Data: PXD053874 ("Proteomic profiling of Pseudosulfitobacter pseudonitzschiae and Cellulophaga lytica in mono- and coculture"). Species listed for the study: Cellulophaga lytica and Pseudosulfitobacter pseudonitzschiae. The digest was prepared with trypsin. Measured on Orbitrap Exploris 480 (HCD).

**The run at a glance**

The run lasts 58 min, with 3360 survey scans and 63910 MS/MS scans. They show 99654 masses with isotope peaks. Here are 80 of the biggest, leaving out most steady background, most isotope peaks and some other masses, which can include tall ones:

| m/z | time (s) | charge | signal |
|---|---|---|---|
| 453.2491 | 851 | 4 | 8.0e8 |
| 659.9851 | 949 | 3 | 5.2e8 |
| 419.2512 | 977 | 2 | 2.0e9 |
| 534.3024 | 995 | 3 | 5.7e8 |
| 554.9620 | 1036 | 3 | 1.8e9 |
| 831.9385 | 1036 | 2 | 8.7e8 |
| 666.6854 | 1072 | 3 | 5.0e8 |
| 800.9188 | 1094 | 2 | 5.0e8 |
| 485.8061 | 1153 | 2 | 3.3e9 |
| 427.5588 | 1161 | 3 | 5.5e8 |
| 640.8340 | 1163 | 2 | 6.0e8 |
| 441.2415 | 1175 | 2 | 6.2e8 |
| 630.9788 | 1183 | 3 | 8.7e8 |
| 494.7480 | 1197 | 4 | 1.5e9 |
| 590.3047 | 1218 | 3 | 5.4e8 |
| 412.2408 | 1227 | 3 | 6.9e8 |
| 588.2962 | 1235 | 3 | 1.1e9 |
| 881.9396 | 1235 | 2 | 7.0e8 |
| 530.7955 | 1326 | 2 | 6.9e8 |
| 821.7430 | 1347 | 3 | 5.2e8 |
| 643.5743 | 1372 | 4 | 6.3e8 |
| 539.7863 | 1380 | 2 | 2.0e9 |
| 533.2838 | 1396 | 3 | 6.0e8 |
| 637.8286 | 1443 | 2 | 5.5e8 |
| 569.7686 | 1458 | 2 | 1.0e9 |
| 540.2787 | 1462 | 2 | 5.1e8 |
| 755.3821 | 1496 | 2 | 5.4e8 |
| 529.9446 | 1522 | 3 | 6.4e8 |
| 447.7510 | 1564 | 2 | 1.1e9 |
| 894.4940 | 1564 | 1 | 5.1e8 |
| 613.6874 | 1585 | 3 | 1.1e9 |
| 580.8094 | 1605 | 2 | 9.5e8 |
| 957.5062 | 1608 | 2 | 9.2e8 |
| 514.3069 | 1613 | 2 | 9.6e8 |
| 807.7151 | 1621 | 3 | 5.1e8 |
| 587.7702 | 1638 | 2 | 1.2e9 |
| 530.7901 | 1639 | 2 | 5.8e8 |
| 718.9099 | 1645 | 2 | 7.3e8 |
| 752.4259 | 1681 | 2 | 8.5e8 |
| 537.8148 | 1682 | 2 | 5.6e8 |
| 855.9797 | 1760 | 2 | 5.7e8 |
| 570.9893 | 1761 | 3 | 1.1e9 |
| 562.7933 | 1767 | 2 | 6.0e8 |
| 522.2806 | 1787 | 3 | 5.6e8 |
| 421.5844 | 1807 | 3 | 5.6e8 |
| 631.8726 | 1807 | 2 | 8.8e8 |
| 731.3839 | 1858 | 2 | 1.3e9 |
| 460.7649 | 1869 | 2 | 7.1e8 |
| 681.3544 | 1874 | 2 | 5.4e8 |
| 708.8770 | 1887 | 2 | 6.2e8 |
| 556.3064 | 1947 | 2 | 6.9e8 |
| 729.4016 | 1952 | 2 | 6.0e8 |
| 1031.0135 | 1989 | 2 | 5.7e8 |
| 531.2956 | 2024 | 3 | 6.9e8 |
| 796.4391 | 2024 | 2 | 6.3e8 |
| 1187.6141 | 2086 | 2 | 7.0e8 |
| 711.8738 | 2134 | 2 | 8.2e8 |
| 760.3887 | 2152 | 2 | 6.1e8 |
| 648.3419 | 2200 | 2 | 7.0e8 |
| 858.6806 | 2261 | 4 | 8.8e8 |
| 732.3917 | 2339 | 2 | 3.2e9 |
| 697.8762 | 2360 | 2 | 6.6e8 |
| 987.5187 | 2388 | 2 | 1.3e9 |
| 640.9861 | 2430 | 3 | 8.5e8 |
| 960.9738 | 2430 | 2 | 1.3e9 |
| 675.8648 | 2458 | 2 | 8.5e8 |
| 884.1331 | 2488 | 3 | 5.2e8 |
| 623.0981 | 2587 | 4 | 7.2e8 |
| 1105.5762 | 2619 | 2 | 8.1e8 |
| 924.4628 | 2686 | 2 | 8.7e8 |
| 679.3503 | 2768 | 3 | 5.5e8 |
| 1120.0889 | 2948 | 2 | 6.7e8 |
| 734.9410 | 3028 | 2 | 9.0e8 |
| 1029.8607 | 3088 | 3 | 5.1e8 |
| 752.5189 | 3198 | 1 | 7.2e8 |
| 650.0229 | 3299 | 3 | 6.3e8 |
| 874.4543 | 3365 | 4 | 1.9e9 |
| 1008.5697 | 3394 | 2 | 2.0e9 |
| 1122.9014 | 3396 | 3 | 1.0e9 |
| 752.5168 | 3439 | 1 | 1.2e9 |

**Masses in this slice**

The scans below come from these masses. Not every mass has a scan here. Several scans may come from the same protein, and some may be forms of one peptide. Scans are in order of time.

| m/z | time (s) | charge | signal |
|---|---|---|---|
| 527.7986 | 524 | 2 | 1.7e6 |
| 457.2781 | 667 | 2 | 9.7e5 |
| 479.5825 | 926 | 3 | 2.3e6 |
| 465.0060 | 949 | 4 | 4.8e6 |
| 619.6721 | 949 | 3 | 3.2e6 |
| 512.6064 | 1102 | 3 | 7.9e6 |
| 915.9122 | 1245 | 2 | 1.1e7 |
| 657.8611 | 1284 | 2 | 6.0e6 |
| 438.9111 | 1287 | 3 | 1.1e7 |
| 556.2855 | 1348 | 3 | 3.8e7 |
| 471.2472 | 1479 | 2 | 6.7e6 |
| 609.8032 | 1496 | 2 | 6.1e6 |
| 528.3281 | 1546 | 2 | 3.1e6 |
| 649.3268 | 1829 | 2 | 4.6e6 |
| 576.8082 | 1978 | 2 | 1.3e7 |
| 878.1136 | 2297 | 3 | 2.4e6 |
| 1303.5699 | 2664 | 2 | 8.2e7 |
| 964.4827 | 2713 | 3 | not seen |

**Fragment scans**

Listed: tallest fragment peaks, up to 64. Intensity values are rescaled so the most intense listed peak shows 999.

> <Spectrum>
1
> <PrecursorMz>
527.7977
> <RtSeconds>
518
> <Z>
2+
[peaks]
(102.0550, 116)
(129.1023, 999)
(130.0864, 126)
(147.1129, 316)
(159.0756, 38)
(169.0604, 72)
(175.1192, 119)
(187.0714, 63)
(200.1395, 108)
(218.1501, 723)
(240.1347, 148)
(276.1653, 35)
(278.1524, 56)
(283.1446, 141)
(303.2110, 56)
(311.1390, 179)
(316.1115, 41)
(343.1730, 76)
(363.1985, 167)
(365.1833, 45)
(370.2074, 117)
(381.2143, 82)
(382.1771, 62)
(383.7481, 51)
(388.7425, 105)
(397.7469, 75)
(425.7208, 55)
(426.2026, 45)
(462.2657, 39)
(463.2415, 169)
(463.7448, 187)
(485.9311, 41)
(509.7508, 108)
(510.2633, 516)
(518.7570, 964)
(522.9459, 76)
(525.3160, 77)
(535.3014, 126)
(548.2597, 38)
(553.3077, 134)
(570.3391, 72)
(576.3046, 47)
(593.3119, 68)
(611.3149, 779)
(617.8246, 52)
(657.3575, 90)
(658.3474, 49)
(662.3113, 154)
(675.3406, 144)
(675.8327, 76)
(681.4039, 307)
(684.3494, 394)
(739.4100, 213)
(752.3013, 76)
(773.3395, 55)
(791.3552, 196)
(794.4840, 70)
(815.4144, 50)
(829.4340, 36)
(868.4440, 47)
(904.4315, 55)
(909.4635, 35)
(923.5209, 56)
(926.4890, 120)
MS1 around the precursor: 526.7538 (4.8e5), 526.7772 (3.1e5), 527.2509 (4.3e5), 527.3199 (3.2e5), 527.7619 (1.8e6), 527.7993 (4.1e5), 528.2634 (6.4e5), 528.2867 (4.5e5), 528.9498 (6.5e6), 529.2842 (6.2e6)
Proposed peptide: KPATPGLENK
P(correct): 90%
From: Cytosol non-specific dipeptidase (Celly_0270, F0RH67)
Fragment ions:
147.1129 → y1
657.3575 → y6
829.4340 → y8
926.4890 → y9
463.7448 → y9^2
129.1023 → y1-H2O
130.0864 → y1-NH3
909.4635 → y9-NH3
381.2143 → b4-NH3
102.0550 → imm E
Looks chimeric with: EGEKTFSTR (2+), giving y1 175.1192, b2 187.0714, y2 276.1653, b3 316.1115, y3 363.1985, y4 510.2633, y5 611.3149, y6 739.4100, y7 868.4440

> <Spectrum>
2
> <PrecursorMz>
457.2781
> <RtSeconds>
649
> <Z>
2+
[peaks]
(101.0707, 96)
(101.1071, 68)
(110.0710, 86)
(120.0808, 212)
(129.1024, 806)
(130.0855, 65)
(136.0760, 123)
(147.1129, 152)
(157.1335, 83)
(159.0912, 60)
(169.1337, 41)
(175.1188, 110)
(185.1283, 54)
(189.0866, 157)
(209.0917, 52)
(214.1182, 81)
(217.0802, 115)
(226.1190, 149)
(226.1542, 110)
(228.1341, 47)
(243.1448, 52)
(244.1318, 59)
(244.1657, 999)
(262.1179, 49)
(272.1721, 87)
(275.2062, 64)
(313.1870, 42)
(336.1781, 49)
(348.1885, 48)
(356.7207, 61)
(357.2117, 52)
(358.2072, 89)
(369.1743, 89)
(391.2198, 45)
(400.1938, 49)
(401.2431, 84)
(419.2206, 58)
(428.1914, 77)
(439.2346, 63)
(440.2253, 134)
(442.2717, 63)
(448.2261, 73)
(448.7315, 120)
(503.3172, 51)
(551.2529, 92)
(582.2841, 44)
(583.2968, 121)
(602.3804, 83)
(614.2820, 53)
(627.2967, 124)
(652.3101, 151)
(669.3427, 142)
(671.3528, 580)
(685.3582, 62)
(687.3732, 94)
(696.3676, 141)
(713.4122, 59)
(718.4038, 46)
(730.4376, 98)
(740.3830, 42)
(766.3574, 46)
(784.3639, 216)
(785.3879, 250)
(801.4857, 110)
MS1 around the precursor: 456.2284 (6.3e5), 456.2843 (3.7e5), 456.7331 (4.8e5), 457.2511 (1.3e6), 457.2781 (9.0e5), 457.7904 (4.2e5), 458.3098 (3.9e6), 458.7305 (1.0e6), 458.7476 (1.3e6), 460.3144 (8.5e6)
Proposed peptide: no peptide assigned

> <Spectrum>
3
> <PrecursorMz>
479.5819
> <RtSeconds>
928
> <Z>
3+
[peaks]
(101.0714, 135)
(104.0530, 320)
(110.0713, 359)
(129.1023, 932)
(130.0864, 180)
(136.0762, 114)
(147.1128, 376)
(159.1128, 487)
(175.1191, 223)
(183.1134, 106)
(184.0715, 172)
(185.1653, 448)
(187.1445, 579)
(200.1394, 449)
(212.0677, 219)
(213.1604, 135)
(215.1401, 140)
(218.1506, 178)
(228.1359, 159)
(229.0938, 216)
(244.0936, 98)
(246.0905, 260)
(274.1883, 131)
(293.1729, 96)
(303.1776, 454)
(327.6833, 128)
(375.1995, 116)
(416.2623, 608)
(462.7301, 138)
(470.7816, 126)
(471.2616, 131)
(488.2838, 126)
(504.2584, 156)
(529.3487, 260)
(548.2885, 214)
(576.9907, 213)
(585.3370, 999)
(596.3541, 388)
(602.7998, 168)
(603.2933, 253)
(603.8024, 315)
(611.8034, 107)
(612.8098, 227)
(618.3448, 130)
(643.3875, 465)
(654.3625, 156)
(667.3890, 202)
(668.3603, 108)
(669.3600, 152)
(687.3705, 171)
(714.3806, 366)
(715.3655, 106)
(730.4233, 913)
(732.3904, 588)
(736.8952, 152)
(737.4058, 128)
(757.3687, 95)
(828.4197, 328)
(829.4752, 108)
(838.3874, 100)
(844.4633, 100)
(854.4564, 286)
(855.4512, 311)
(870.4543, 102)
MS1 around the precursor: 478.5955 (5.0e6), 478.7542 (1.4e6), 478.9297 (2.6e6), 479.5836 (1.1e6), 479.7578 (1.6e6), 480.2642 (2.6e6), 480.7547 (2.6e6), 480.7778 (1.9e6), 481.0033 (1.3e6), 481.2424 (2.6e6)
Proposed peptide: TLQSHLDMVHQK
P(correct): 70%
Alternative assignments: anything else (confidence 30%)
From: Cytosol non-specific dipeptidase (Celly_0270, F0RH67), if the peptide is right
Fragment ions:
147.1128 → y1
757.3687 → y6
870.4543 → y7
504.2584 → y8^2
611.8034 → y10^2
215.1401 → b2
129.1023 → y1-H2O
130.0864 → y1-NH3
602.7998 → y10-H2O^2
603.2933 → y10-NH3^2
187.1445 → a2
101.0714 → imm Q
104.0530 → imm M
110.0713 → imm H

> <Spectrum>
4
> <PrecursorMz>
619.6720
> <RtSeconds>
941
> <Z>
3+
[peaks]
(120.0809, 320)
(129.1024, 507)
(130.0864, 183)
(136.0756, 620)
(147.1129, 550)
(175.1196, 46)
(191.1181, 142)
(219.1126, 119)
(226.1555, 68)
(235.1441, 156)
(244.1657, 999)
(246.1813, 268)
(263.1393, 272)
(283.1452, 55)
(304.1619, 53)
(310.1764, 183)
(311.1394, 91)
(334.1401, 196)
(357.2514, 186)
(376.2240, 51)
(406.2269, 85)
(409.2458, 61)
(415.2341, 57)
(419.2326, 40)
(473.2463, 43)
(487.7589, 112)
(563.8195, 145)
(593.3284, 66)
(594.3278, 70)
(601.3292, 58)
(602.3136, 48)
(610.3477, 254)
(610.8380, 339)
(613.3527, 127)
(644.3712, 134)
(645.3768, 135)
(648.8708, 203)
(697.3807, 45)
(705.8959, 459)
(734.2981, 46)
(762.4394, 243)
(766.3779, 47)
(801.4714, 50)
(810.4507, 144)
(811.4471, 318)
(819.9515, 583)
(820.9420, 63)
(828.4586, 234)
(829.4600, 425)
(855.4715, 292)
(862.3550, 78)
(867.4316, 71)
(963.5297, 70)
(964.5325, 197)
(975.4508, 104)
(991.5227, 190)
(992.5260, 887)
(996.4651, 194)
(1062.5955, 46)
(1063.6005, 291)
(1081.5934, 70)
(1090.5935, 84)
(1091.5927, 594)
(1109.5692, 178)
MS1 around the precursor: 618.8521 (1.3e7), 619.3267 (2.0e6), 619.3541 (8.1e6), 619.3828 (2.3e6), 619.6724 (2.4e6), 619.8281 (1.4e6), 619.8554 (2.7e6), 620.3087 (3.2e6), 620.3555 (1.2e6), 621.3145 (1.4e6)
Proposed peptide: FADLNAVPRPSKKEER
P(correct): 99%
From: Cytosol non-specific dipeptidase (Celly_0270, F0RH67)
Fragment ions:
175.1196 → y1
304.1619 → y2
563.8195 → y9^2
613.3527 → y10^2
648.8708 → y11^2
705.8959 → y12^2
762.4394 → y13^2
819.9515 → y14^2
855.4715 → y15^2
219.1126 → b2
334.1401 → b3
1081.5934 → b10
697.3807 → y12-NH3^2
811.4471 → y14-NH3^2
191.1181 → a2
120.0809 → imm F
Looks chimeric with: RSIVTSPSYVK (2+), giving y1 147.1129, y2 246.1813, y3 409.2458, y5 593.3284, b6 644.3712, b8 828.4586, b9 991.5227, b10 1090.5935

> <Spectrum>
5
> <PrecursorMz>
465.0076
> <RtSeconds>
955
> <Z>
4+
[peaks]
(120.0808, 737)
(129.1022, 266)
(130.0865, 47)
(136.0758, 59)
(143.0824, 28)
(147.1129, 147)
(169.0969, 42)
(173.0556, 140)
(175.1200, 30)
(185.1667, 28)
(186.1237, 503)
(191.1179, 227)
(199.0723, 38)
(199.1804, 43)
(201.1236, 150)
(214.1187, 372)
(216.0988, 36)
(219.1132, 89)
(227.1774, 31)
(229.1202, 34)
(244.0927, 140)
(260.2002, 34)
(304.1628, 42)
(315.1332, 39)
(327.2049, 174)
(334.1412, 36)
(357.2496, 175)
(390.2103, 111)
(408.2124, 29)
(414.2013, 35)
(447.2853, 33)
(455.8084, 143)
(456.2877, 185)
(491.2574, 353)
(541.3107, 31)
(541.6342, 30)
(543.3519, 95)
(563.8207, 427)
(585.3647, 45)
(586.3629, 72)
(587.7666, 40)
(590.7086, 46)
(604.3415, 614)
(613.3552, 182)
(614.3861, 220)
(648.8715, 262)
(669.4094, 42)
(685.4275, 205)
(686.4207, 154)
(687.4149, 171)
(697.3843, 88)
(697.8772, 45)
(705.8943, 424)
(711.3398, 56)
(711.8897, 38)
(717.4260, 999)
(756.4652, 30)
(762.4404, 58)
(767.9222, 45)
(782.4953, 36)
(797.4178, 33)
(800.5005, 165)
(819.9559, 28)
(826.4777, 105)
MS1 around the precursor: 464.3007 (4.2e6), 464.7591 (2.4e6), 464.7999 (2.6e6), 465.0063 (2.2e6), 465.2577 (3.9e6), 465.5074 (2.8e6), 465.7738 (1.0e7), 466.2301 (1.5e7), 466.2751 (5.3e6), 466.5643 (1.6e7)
The same neutral mass as scan 4, at another charge and at about the same time. Recurring here: scan 4's y1, y2, y9^2, y10^2, y11^2, y12^2, y13^2 and y14^2.
Proposed peptide: FADLNAVPRPSKKEER
P(correct): 99%
From: Cytosol non-specific dipeptidase (Celly_0270, F0RH67)
Fragment ions:
175.1200 → y1
304.1628 → y2
563.8207 → y9^2
613.3552 → y10^2
648.8715 → y11^2
705.8943 → y12^2
762.4404 → y13^2
819.9559 → y14^2
219.1132 → b2
334.1412 → b3
697.3843 → y12-NH3^2
191.1179 → a2
414.2013 → internal ADLN
120.0808 → imm F
Looks chimeric with: NVIITGASR (2+), giving b2 214.1187, b3 327.2049, y4 390.2103, y5 491.2574, y6 604.3415, y7 717.4260

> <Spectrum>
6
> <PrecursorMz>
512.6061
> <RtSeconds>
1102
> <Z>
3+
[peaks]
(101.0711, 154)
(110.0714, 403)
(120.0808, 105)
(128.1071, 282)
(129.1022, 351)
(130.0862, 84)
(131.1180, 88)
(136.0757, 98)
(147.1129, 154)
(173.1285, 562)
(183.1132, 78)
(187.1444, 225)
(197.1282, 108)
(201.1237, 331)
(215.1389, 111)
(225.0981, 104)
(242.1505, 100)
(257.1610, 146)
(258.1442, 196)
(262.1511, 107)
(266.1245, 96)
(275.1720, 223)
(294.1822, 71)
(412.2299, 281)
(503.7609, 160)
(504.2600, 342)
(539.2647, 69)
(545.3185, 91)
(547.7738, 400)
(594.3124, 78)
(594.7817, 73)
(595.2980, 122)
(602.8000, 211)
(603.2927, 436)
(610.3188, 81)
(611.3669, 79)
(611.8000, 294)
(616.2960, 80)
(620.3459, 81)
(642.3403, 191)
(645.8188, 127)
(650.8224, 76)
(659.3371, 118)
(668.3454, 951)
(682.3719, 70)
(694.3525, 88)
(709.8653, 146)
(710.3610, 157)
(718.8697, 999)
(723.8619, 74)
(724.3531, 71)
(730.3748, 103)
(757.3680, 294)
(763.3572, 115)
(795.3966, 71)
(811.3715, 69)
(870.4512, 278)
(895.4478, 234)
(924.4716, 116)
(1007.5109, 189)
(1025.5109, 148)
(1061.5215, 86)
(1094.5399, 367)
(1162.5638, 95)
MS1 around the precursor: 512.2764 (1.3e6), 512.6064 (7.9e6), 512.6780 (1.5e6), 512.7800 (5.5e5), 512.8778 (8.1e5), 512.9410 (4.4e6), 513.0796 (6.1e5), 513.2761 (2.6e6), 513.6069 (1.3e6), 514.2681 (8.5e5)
Proposed peptide: VTLQSHLDMVHQK
P(correct): 99%
From: Cytosol non-specific dipeptidase (Celly_0270, F0RH67)
Fragment ions:
147.1129 → y1
275.1720 → y2
412.2299 → y3
642.3403 → y5
757.3680 → y6
870.4512 → y7
1007.5109 → y8
504.2600 → y8^2
1094.5399 → y9
547.7738 → y9^2
611.8000 → y10^2
668.3454 → y11^2
718.8697 → y12^2
201.1237 → b2
1025.5109 → b9
129.1022 → y1-H2O
130.0862 → y1-NH3
257.1610 → y2-H2O
258.1442 → y2-NH3
539.2647 → y9-NH3^2
602.8000 → y10-H2O^2
603.2927 → y10-NH3^2
659.3371 → y11-H2O^2
709.8653 → y12-H2O^2
710.3610 → y12-NH3^2
183.1132 → b2-H2O
173.1285 → a2
187.1444 → internal TL-CO
197.1282 → internal TL-H2O
215.1389 → internal TL
225.0981 → internal SH
242.1505 → internal LQ
266.1245 → internal HQ
101.0711 → imm Q
110.0714 → imm H

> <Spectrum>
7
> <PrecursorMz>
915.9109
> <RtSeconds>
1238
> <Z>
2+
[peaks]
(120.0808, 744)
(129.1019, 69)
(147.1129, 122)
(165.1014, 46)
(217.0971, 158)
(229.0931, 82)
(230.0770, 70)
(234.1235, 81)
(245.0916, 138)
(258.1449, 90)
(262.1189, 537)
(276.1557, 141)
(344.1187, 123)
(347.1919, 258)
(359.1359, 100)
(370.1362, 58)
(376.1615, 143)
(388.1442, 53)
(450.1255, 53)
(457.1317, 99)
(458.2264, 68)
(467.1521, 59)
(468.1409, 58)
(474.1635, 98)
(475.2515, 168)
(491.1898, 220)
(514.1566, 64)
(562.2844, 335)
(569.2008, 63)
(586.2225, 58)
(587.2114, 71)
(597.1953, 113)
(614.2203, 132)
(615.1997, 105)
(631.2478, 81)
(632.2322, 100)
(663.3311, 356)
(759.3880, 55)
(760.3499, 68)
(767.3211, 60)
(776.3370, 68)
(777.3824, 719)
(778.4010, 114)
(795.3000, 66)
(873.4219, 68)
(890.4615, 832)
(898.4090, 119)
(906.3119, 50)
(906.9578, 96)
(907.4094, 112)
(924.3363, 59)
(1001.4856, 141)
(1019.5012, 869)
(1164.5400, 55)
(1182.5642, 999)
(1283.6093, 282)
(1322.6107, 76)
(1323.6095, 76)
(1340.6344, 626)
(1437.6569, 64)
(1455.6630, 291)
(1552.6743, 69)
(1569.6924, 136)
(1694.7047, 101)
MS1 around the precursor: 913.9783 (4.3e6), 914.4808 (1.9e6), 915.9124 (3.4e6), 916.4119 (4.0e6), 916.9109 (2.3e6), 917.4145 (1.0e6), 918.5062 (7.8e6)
Proposed peptide: FNNDGTYELNTSQAEK
P(correct): 99%
From: Lipocalin-like domain-containing protein (Celly_2784, F0RB24)
Fragment ions:
147.1129 → y1
276.1557 → y2
347.1919 → y3
475.2515 → y4
562.2844 → y5
663.3311 → y6
890.4615 → y8
1019.5012 → y9
1182.5642 → y10
1283.6093 → y11
1340.6344 → y12
1455.6630 → y13
1569.6924 → y14
262.1189 → b2
376.1615 → b3
491.1898 → b4
129.1019 → y1-H2O
258.1449 → y2-H2O
458.2264 → y4-NH3
760.3499 → y7-NH3
1001.4856 → y9-H2O
1323.6095 → y12-NH3
1437.6569 → y13-H2O
1552.6743 → y14-NH3
245.0916 → b2-NH3
359.1359 → b3-NH3
474.1635 → b4-NH3
631.2478 → b6-H2O
632.2322 → b6-NH3
795.3000 → b7-NH3
924.3363 → b8-NH3
234.1235 → a2
229.0931 → internal NN
230.0770 → internal ND
344.1187 → internal NND
388.1442 → internal NDGT
120.0808 → imm F

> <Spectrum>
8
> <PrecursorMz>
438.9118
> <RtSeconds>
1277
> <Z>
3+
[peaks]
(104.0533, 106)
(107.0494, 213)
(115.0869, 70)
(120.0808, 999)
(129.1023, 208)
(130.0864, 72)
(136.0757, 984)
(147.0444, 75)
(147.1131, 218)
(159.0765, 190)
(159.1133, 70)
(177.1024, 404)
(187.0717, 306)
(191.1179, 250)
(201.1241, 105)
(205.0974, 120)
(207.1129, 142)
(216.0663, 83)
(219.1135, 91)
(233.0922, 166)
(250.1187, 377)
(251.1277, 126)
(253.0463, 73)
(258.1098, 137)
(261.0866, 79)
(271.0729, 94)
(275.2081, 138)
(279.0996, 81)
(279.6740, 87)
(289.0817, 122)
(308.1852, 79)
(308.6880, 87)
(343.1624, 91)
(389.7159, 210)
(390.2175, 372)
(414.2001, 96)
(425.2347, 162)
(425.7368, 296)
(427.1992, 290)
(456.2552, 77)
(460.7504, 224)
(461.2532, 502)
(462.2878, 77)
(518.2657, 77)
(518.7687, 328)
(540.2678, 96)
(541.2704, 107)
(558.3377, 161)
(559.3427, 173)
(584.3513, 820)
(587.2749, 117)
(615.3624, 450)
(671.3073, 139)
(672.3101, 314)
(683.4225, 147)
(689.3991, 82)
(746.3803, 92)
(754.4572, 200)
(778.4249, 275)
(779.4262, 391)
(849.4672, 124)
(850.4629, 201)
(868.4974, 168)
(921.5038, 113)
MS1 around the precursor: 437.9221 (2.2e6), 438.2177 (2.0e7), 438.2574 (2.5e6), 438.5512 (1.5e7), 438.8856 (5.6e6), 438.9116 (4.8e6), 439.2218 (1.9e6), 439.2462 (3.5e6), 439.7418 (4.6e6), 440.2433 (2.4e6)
Proposed peptide: FADLNAVPRPSK
P(correct): 99%
From: Cytosol non-specific dipeptidase (Celly_0270, F0RH67)
Fragment ions:
147.1131 → y1
584.3513 → y5
683.4225 → y6
754.4572 → y7
868.4974 → y8
219.1135 → b2
129.1023 → y1-H2O
130.0864 → y1-NH3
191.1179 → a2
343.1624 → internal DLN
414.2001 → internal ADLN
120.0808 → imm F
Looks chimeric with: NYDAAYGPWKK (3+), giving y2 275.2081, y4 558.3377, y5 615.3624, y6 778.4249, y7 849.4672

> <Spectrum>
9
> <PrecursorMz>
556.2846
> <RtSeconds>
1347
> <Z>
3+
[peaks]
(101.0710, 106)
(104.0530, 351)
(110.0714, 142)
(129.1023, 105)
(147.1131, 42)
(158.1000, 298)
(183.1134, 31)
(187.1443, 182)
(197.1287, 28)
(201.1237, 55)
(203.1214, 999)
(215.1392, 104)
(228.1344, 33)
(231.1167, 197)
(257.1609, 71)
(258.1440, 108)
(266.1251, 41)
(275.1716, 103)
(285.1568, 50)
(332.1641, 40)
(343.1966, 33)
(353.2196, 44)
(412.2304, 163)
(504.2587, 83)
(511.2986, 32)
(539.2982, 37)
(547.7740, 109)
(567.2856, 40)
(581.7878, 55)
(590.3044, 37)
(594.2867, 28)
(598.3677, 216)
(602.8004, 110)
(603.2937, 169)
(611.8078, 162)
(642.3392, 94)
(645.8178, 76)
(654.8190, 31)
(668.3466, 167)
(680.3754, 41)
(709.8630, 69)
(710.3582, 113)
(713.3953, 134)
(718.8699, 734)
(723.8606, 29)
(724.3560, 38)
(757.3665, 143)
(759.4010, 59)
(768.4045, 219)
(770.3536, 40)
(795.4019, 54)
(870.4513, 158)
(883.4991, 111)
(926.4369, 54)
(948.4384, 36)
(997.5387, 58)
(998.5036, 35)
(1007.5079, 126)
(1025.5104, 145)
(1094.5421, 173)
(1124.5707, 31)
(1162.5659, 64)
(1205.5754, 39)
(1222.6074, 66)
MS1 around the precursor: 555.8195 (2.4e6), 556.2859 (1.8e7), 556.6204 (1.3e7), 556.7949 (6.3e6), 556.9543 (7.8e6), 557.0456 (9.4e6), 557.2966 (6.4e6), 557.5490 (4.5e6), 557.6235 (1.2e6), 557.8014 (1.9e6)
Against scan 6, the neutral mass is about 131.04 Da heavier. Recurring here: that scan's y7, y8, y8^2, y9, y9^2, y10^2, y11^2 and y12^2. Moved by the same mass: scan 6's b2 to 332.1641 (b3 here).
Proposed peptide: MVTLQSHLDMVHQK
P(correct): 99%
From: Cytosol non-specific dipeptidase (Celly_0270, F0RH67)
Fragment ions:
147.1131 → y1
275.1716 → y2
412.2304 → y3
511.2986 → y4
642.3392 → y5
757.3665 → y6
870.4513 → y7
1007.5079 → y8
504.2587 → y8^2
1094.5421 → y9
547.7740 → y9^2
1222.6074 → y10
611.8078 → y10^2
668.3466 → y11^2
718.8699 → y12^2
768.4045 → y13^2
231.1167 → b2
332.1641 → b3
1025.5104 → b9
129.1023 → y1-H2O
257.1609 → y2-H2O
258.1440 → y2-NH3
1205.5754 → y10-NH3
602.8004 → y10-H2O^2
603.2937 → y10-NH3^2
709.8630 → y12-H2O^2
710.3582 → y12-NH3^2
759.4010 → y13-H2O^2
203.1214 → a2
183.1134 → internal VT-H2O
187.1443 → internal TL-CO
197.1287 → internal TL-H2O
201.1237 → internal VT
215.1392 → internal TL
266.1251 → internal HQ
343.1966 → internal TLQ
101.0710 → imm Q
104.0530 → imm M
110.0714 → imm H
Looks chimeric with: INGIDPQVVR (2+), giving b2 228.1344, b3 285.1568, y5 598.3677, y6 713.3953, y8 883.4991, y9 997.5387

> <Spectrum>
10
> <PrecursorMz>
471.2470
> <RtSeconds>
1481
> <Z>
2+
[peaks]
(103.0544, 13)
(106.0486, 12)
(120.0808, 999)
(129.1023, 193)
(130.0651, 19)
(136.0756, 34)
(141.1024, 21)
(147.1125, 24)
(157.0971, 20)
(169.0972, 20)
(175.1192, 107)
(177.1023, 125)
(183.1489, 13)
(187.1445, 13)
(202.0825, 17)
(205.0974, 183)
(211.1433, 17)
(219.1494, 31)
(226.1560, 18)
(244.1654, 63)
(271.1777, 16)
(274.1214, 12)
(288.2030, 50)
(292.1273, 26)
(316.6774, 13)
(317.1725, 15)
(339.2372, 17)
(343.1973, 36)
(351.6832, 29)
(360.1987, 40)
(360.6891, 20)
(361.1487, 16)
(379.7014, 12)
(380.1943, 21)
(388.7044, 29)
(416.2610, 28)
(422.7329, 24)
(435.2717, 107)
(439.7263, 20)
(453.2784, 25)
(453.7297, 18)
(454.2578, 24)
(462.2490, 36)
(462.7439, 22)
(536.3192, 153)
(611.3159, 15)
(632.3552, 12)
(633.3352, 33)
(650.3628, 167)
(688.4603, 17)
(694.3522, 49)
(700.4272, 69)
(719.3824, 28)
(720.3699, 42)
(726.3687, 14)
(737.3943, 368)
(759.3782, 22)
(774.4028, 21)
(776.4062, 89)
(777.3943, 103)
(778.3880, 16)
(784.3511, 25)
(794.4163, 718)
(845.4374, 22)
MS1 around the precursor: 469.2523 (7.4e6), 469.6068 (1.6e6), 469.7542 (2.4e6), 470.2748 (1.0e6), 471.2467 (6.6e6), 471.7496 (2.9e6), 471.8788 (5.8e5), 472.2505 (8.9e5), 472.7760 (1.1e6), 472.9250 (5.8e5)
Proposed peptide: FGSNTFIR
P(correct): 99%
From: Translocation and assembly module TamB C-terminal domain-containing protein (Celly_2596, F0RIR9)
Fragment ions:
175.1192 → y1
288.2030 → y2
435.2717 → y3
536.3192 → y4
650.3628 → y5
737.3943 → y6
794.4163 → y7
205.0974 → b2
292.1273 → b3
271.1777 → y2-NH3
632.3552 → y5-H2O
633.3352 → y5-NH3
316.6774 → y5-H2O^2
317.1725 → y5-NH3^2
719.3824 → y6-H2O
720.3699 → y6-NH3
360.1987 → y6-H2O^2
360.6891 → y6-NH3^2
776.4062 → y7-H2O
777.3943 → y7-NH3
388.7044 → y7-H2O^2
274.1214 → b3-H2O
177.1023 → a2
202.0825 → internal SN
120.0808 → imm F

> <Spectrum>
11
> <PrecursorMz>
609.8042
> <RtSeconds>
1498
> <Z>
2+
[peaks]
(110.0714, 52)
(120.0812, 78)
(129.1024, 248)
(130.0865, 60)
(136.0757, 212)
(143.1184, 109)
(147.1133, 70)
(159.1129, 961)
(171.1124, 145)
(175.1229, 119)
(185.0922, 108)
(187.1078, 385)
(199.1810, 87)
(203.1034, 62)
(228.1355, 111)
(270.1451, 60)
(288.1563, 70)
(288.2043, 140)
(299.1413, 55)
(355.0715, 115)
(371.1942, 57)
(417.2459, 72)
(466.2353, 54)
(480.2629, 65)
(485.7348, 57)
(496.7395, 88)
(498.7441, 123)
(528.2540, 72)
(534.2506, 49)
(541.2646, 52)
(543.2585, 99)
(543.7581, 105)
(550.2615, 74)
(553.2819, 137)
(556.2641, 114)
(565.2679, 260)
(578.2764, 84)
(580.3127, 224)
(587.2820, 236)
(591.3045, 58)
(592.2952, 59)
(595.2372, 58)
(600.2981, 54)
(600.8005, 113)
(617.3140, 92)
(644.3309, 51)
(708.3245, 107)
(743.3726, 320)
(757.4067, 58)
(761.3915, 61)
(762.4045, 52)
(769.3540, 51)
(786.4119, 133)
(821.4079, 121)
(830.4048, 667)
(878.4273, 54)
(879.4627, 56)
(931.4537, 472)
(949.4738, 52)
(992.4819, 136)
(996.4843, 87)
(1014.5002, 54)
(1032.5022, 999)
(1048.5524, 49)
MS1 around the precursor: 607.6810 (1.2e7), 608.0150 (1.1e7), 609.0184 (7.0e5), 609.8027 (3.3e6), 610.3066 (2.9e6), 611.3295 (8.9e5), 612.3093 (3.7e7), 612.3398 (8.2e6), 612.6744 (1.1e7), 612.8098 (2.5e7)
Proposed peptide: SVTTSYYELR
P(correct): 99%
From: Translocation and assembly module TamB C-terminal domain-containing protein (Celly_2596, F0RIR9)
Fragment ions:
288.2043 → y2
417.2459 → y3
580.3127 → y4
743.3726 → y5
830.4048 → y6
931.4537 → y7
466.2353 → y7^2
1032.5022 → y8
187.1078 → b2
288.1563 → b3
1014.5002 → y8-H2O
270.1451 → b3-H2O
371.1942 → b4-H2O
159.1129 → a2
600.8005 → precursor-H2O^2
185.0922 → internal TT-H2O
203.1034 → internal TT
136.0757 → imm Y

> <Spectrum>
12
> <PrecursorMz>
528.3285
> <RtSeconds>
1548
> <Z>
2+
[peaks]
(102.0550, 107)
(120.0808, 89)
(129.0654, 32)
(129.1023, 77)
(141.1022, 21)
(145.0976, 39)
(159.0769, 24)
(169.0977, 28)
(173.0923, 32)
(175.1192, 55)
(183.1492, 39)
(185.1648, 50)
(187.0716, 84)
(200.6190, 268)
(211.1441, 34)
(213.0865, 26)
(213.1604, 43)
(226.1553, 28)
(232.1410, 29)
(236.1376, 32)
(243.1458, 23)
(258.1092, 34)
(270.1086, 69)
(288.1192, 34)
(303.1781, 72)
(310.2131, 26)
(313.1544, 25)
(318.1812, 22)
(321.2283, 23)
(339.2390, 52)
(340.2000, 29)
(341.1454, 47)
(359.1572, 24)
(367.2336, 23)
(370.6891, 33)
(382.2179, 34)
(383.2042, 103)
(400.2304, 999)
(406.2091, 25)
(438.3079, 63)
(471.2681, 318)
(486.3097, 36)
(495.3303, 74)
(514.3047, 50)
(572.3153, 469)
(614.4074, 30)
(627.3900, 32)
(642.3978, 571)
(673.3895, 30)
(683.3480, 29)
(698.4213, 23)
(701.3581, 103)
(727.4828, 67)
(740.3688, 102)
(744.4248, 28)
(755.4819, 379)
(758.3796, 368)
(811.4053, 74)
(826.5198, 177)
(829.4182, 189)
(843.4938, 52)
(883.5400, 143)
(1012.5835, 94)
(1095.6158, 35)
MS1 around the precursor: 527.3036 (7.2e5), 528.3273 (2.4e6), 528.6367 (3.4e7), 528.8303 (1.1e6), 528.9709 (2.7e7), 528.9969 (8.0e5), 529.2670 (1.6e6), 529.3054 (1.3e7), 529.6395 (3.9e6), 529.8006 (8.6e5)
Proposed peptide: LVVAGEIINK
P(correct): 90%
From: Translocation and assembly module TamB C-terminal domain-containing protein (Celly_2596, F0RIR9)
Fragment ions:
673.3895 → y6
744.4248 → y7
843.4938 → y8
213.1604 → b2
129.1023 → y1-H2O
243.1458 → y2-H2O
185.1648 → a2
102.0550 → imm E
Looks chimeric with: KPIVGFIAGETAPAGR (3+), giving y1 175.1192, b2 226.1553, y2 232.1410, y3 303.1781, b3 339.2390, y4 400.2304, b4 438.3079, y5 471.2681, b5 495.3303, y6 572.3153, b6 642.3978, y7 701.3581, b7 755.4819, y8 758.3796, b8 826.5198, y9 829.4182, b9 883.5400, b10 1012.5835

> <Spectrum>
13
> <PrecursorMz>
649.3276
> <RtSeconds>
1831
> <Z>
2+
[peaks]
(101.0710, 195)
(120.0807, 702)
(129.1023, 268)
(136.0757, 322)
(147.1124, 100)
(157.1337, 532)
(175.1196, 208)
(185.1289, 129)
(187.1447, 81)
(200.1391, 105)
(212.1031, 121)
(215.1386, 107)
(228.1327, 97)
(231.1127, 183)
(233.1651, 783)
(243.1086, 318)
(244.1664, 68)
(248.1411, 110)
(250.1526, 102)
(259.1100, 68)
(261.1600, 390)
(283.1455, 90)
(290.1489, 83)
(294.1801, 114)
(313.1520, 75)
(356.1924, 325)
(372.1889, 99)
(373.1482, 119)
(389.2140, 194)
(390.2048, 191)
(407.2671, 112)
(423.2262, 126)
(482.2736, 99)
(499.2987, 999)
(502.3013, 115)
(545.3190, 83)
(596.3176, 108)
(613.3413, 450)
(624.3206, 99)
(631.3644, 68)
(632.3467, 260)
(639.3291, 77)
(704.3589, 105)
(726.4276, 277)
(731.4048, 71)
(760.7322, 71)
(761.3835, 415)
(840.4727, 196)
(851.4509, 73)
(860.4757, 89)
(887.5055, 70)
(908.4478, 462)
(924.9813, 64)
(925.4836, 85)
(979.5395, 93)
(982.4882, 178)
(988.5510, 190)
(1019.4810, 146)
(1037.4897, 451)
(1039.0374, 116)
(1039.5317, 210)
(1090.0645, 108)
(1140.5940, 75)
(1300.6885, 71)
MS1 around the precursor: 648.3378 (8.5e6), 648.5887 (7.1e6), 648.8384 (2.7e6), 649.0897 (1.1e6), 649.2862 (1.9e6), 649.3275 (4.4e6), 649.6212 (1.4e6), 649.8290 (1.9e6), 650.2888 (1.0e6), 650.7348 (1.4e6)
Proposed peptide: FLEFGSDINQK
P(correct): 99%
From: Ankyrin (Celly_0625, F0RB58)
Fragment ions:
147.1124 → y1
389.2140 → y3
502.3013 → y4
704.3589 → y6
761.3835 → y7
908.4478 → y8
1037.4897 → y9
261.1600 → b2
390.2048 → b3
129.1023 → y1-H2O
1019.4810 → y9-H2O
372.1889 → b3-H2O
233.1651 → a2
356.1924 → internal INQ
101.0710 → imm Q
120.0807 → imm F

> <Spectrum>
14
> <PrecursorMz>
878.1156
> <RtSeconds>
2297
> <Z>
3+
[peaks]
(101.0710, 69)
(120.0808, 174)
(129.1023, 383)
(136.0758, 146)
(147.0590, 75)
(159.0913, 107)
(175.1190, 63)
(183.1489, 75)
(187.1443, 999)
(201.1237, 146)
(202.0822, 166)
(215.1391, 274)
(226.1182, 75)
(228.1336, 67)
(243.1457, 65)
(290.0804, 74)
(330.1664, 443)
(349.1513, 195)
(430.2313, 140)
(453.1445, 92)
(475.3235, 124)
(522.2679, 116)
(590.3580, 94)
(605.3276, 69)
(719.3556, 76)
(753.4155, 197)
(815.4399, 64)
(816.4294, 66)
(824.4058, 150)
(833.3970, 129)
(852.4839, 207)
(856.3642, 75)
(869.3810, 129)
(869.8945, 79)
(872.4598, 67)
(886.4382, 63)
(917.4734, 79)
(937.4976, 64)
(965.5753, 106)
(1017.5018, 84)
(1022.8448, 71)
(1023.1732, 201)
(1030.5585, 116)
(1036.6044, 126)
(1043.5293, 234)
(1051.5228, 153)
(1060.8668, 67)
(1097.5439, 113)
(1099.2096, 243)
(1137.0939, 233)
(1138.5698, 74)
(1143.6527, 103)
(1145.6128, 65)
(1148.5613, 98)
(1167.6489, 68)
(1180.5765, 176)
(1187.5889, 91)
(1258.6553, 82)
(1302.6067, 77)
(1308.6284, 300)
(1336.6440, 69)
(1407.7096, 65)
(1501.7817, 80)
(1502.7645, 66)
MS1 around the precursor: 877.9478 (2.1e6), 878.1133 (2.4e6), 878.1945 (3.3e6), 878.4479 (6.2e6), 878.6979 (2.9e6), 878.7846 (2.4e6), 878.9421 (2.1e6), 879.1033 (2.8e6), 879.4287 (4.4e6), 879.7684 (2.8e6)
Proposed peptide: KFTVEPGGTIIWDGSPLNAEVNMR isolated at M+1
P(correct): 99%
From: Translocation and assembly module TamB C-terminal domain-containing protein (Celly_2596, F0RIR9)
Fragment ions:
175.1190 → y1
719.3556 → y6
833.3970 → y7
1043.5293 → y9
522.2679 → y9^2
1187.5889 → y11
1302.6067 → y12
605.3276 → b5
816.4294 → b8
917.4734 → b9
1030.5585 → b10
1143.6527 → b11
1501.7817 → b14
1097.5439 → b21-H2O^2
120.0808 → imm F
159.0913 → imm W

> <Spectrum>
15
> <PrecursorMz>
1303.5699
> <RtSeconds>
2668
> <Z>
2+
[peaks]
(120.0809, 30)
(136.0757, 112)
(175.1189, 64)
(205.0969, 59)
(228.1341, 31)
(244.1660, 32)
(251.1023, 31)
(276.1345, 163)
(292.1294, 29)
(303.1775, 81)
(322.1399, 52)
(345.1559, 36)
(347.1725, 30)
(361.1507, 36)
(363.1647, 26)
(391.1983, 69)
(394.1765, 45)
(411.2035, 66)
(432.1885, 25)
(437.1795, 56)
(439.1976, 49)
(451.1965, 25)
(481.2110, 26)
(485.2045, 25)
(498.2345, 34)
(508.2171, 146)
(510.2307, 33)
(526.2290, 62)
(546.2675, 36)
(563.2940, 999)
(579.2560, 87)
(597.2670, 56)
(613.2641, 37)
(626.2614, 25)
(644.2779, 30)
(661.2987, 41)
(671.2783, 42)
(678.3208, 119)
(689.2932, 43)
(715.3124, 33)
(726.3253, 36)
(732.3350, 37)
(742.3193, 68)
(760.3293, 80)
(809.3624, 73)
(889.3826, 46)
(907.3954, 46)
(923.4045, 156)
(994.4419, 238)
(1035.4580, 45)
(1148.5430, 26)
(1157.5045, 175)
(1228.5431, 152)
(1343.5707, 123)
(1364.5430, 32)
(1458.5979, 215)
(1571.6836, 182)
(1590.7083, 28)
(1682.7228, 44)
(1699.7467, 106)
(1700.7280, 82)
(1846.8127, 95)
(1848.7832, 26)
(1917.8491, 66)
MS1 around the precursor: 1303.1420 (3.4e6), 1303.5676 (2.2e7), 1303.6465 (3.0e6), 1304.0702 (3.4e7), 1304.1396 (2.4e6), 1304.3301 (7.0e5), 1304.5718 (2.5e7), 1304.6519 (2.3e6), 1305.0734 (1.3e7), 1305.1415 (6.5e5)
Proposed peptide: no peptide assigned

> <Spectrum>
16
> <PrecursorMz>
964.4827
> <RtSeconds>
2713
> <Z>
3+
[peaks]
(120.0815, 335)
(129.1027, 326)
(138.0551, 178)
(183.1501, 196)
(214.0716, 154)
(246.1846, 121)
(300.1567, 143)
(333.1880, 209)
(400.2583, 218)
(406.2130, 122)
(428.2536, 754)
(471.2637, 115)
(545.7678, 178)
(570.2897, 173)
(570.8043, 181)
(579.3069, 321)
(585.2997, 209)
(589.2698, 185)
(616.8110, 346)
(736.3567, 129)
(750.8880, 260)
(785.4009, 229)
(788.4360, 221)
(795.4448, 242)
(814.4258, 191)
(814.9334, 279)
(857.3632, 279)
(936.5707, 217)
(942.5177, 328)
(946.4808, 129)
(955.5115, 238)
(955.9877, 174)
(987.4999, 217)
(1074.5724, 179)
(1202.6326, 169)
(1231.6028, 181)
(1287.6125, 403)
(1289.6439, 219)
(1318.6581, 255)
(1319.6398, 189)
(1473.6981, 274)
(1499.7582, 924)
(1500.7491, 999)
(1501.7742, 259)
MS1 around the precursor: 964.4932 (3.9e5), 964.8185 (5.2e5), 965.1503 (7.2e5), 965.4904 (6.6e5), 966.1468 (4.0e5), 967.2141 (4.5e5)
Proposed peptide: IDNKNPLFNTFISVNDATTNFYDVK isolated at M+1
P(correct): 90%
From: Translocation and assembly module TamB C-terminal domain-containing protein (Celly_2596, F0RIR9)
Fragment ions:
246.1846 → y2
785.4009 → y6
987.4999 → y8
1287.6125 → y11
1473.6981 → y13
471.2637 → b4
585.2997 → b5
795.4448 → b7
942.5177 → b8
579.3069 → b10^2
129.1027 → y1-H2O
570.8043 → b10-NH3^2
120.0815 → imm F

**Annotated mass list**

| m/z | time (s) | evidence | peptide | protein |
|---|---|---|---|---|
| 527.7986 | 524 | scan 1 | KPATPGLENK | Cytosol non-specific dipeptidase (F0RH67) |
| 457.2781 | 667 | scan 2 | unassigned | - |
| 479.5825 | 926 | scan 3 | TLQSHLDMVHQK (uncertain) | Cytosol non-specific dipeptidase (F0RH67), if the peptide is right |
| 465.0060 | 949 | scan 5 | FADLNAVPRPSKKEER | Cytosol non-specific dipeptidase (F0RH67) |
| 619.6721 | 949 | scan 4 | FADLNAVPRPSKKEER | Cytosol non-specific dipeptidase (F0RH67) |
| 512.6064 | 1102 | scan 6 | VTLQSHLDMVHQK | Cytosol non-specific dipeptidase (F0RH67) |
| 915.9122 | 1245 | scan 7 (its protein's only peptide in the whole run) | FNNDGTYELNTSQAEK | Lipocalin-like domain-containing protein (F0RB24) (rests on one peptide) |
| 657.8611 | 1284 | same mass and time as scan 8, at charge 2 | FADLNAVPRPSK | Cytosol non-specific dipeptidase (F0RH67) |
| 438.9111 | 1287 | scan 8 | FADLNAVPRPSK | Cytosol non-specific dipeptidase (F0RH67) |
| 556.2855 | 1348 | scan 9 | MVTLQSHLDMVHQK | Cytosol non-specific dipeptidase (F0RH67) |
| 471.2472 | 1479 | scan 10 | FGSNTFIR | Translocation and assembly module TamB C-terminal domain-containing protein (F0RIR9) |
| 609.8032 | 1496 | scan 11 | SVTTSYYELR | Translocation and assembly module TamB C-terminal domain-containing protein (F0RIR9) |
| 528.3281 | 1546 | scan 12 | LVVAGEIINK | Translocation and assembly module TamB C-terminal domain-containing protein (F0RIR9) |
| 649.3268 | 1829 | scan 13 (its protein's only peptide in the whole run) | FLEFGSDINQK | Ankyrin (F0RB58) (rests on one peptide) |
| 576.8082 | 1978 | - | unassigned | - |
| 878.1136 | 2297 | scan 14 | KFTVEPGGTIIWDGSPLNAEVNMR isolated at M+1 | Translocation and assembly module TamB C-terminal domain-containing protein (F0RIR9) |
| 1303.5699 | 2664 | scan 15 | unassigned | - |
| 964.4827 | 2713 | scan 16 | IDNKNPLFNTFISVNDATTNFYDVK isolated at M+1 | Translocation and assembly module TamB C-terminal domain-containing protein (F0RIR9) |

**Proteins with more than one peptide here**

- Scans 1, 4, 5, 6, 8 and 9: 5 peptides of Cytosol non-specific dipeptidase (Celly_0270, F0RH67). These scans cover residues 17-32, 60-69 and 71-84 of its 483 residues. Scan 3 may belong here too.
- Scans 10, 11, 12, 14 and 16: 5 peptides of Translocation and assembly module TamB C-terminal domain-containing protein (Celly_2596, F0RIR9). These scans cover residues 326-335, 643-650, 683-707, 902-911 and 1190-1213 of its 1460 residues.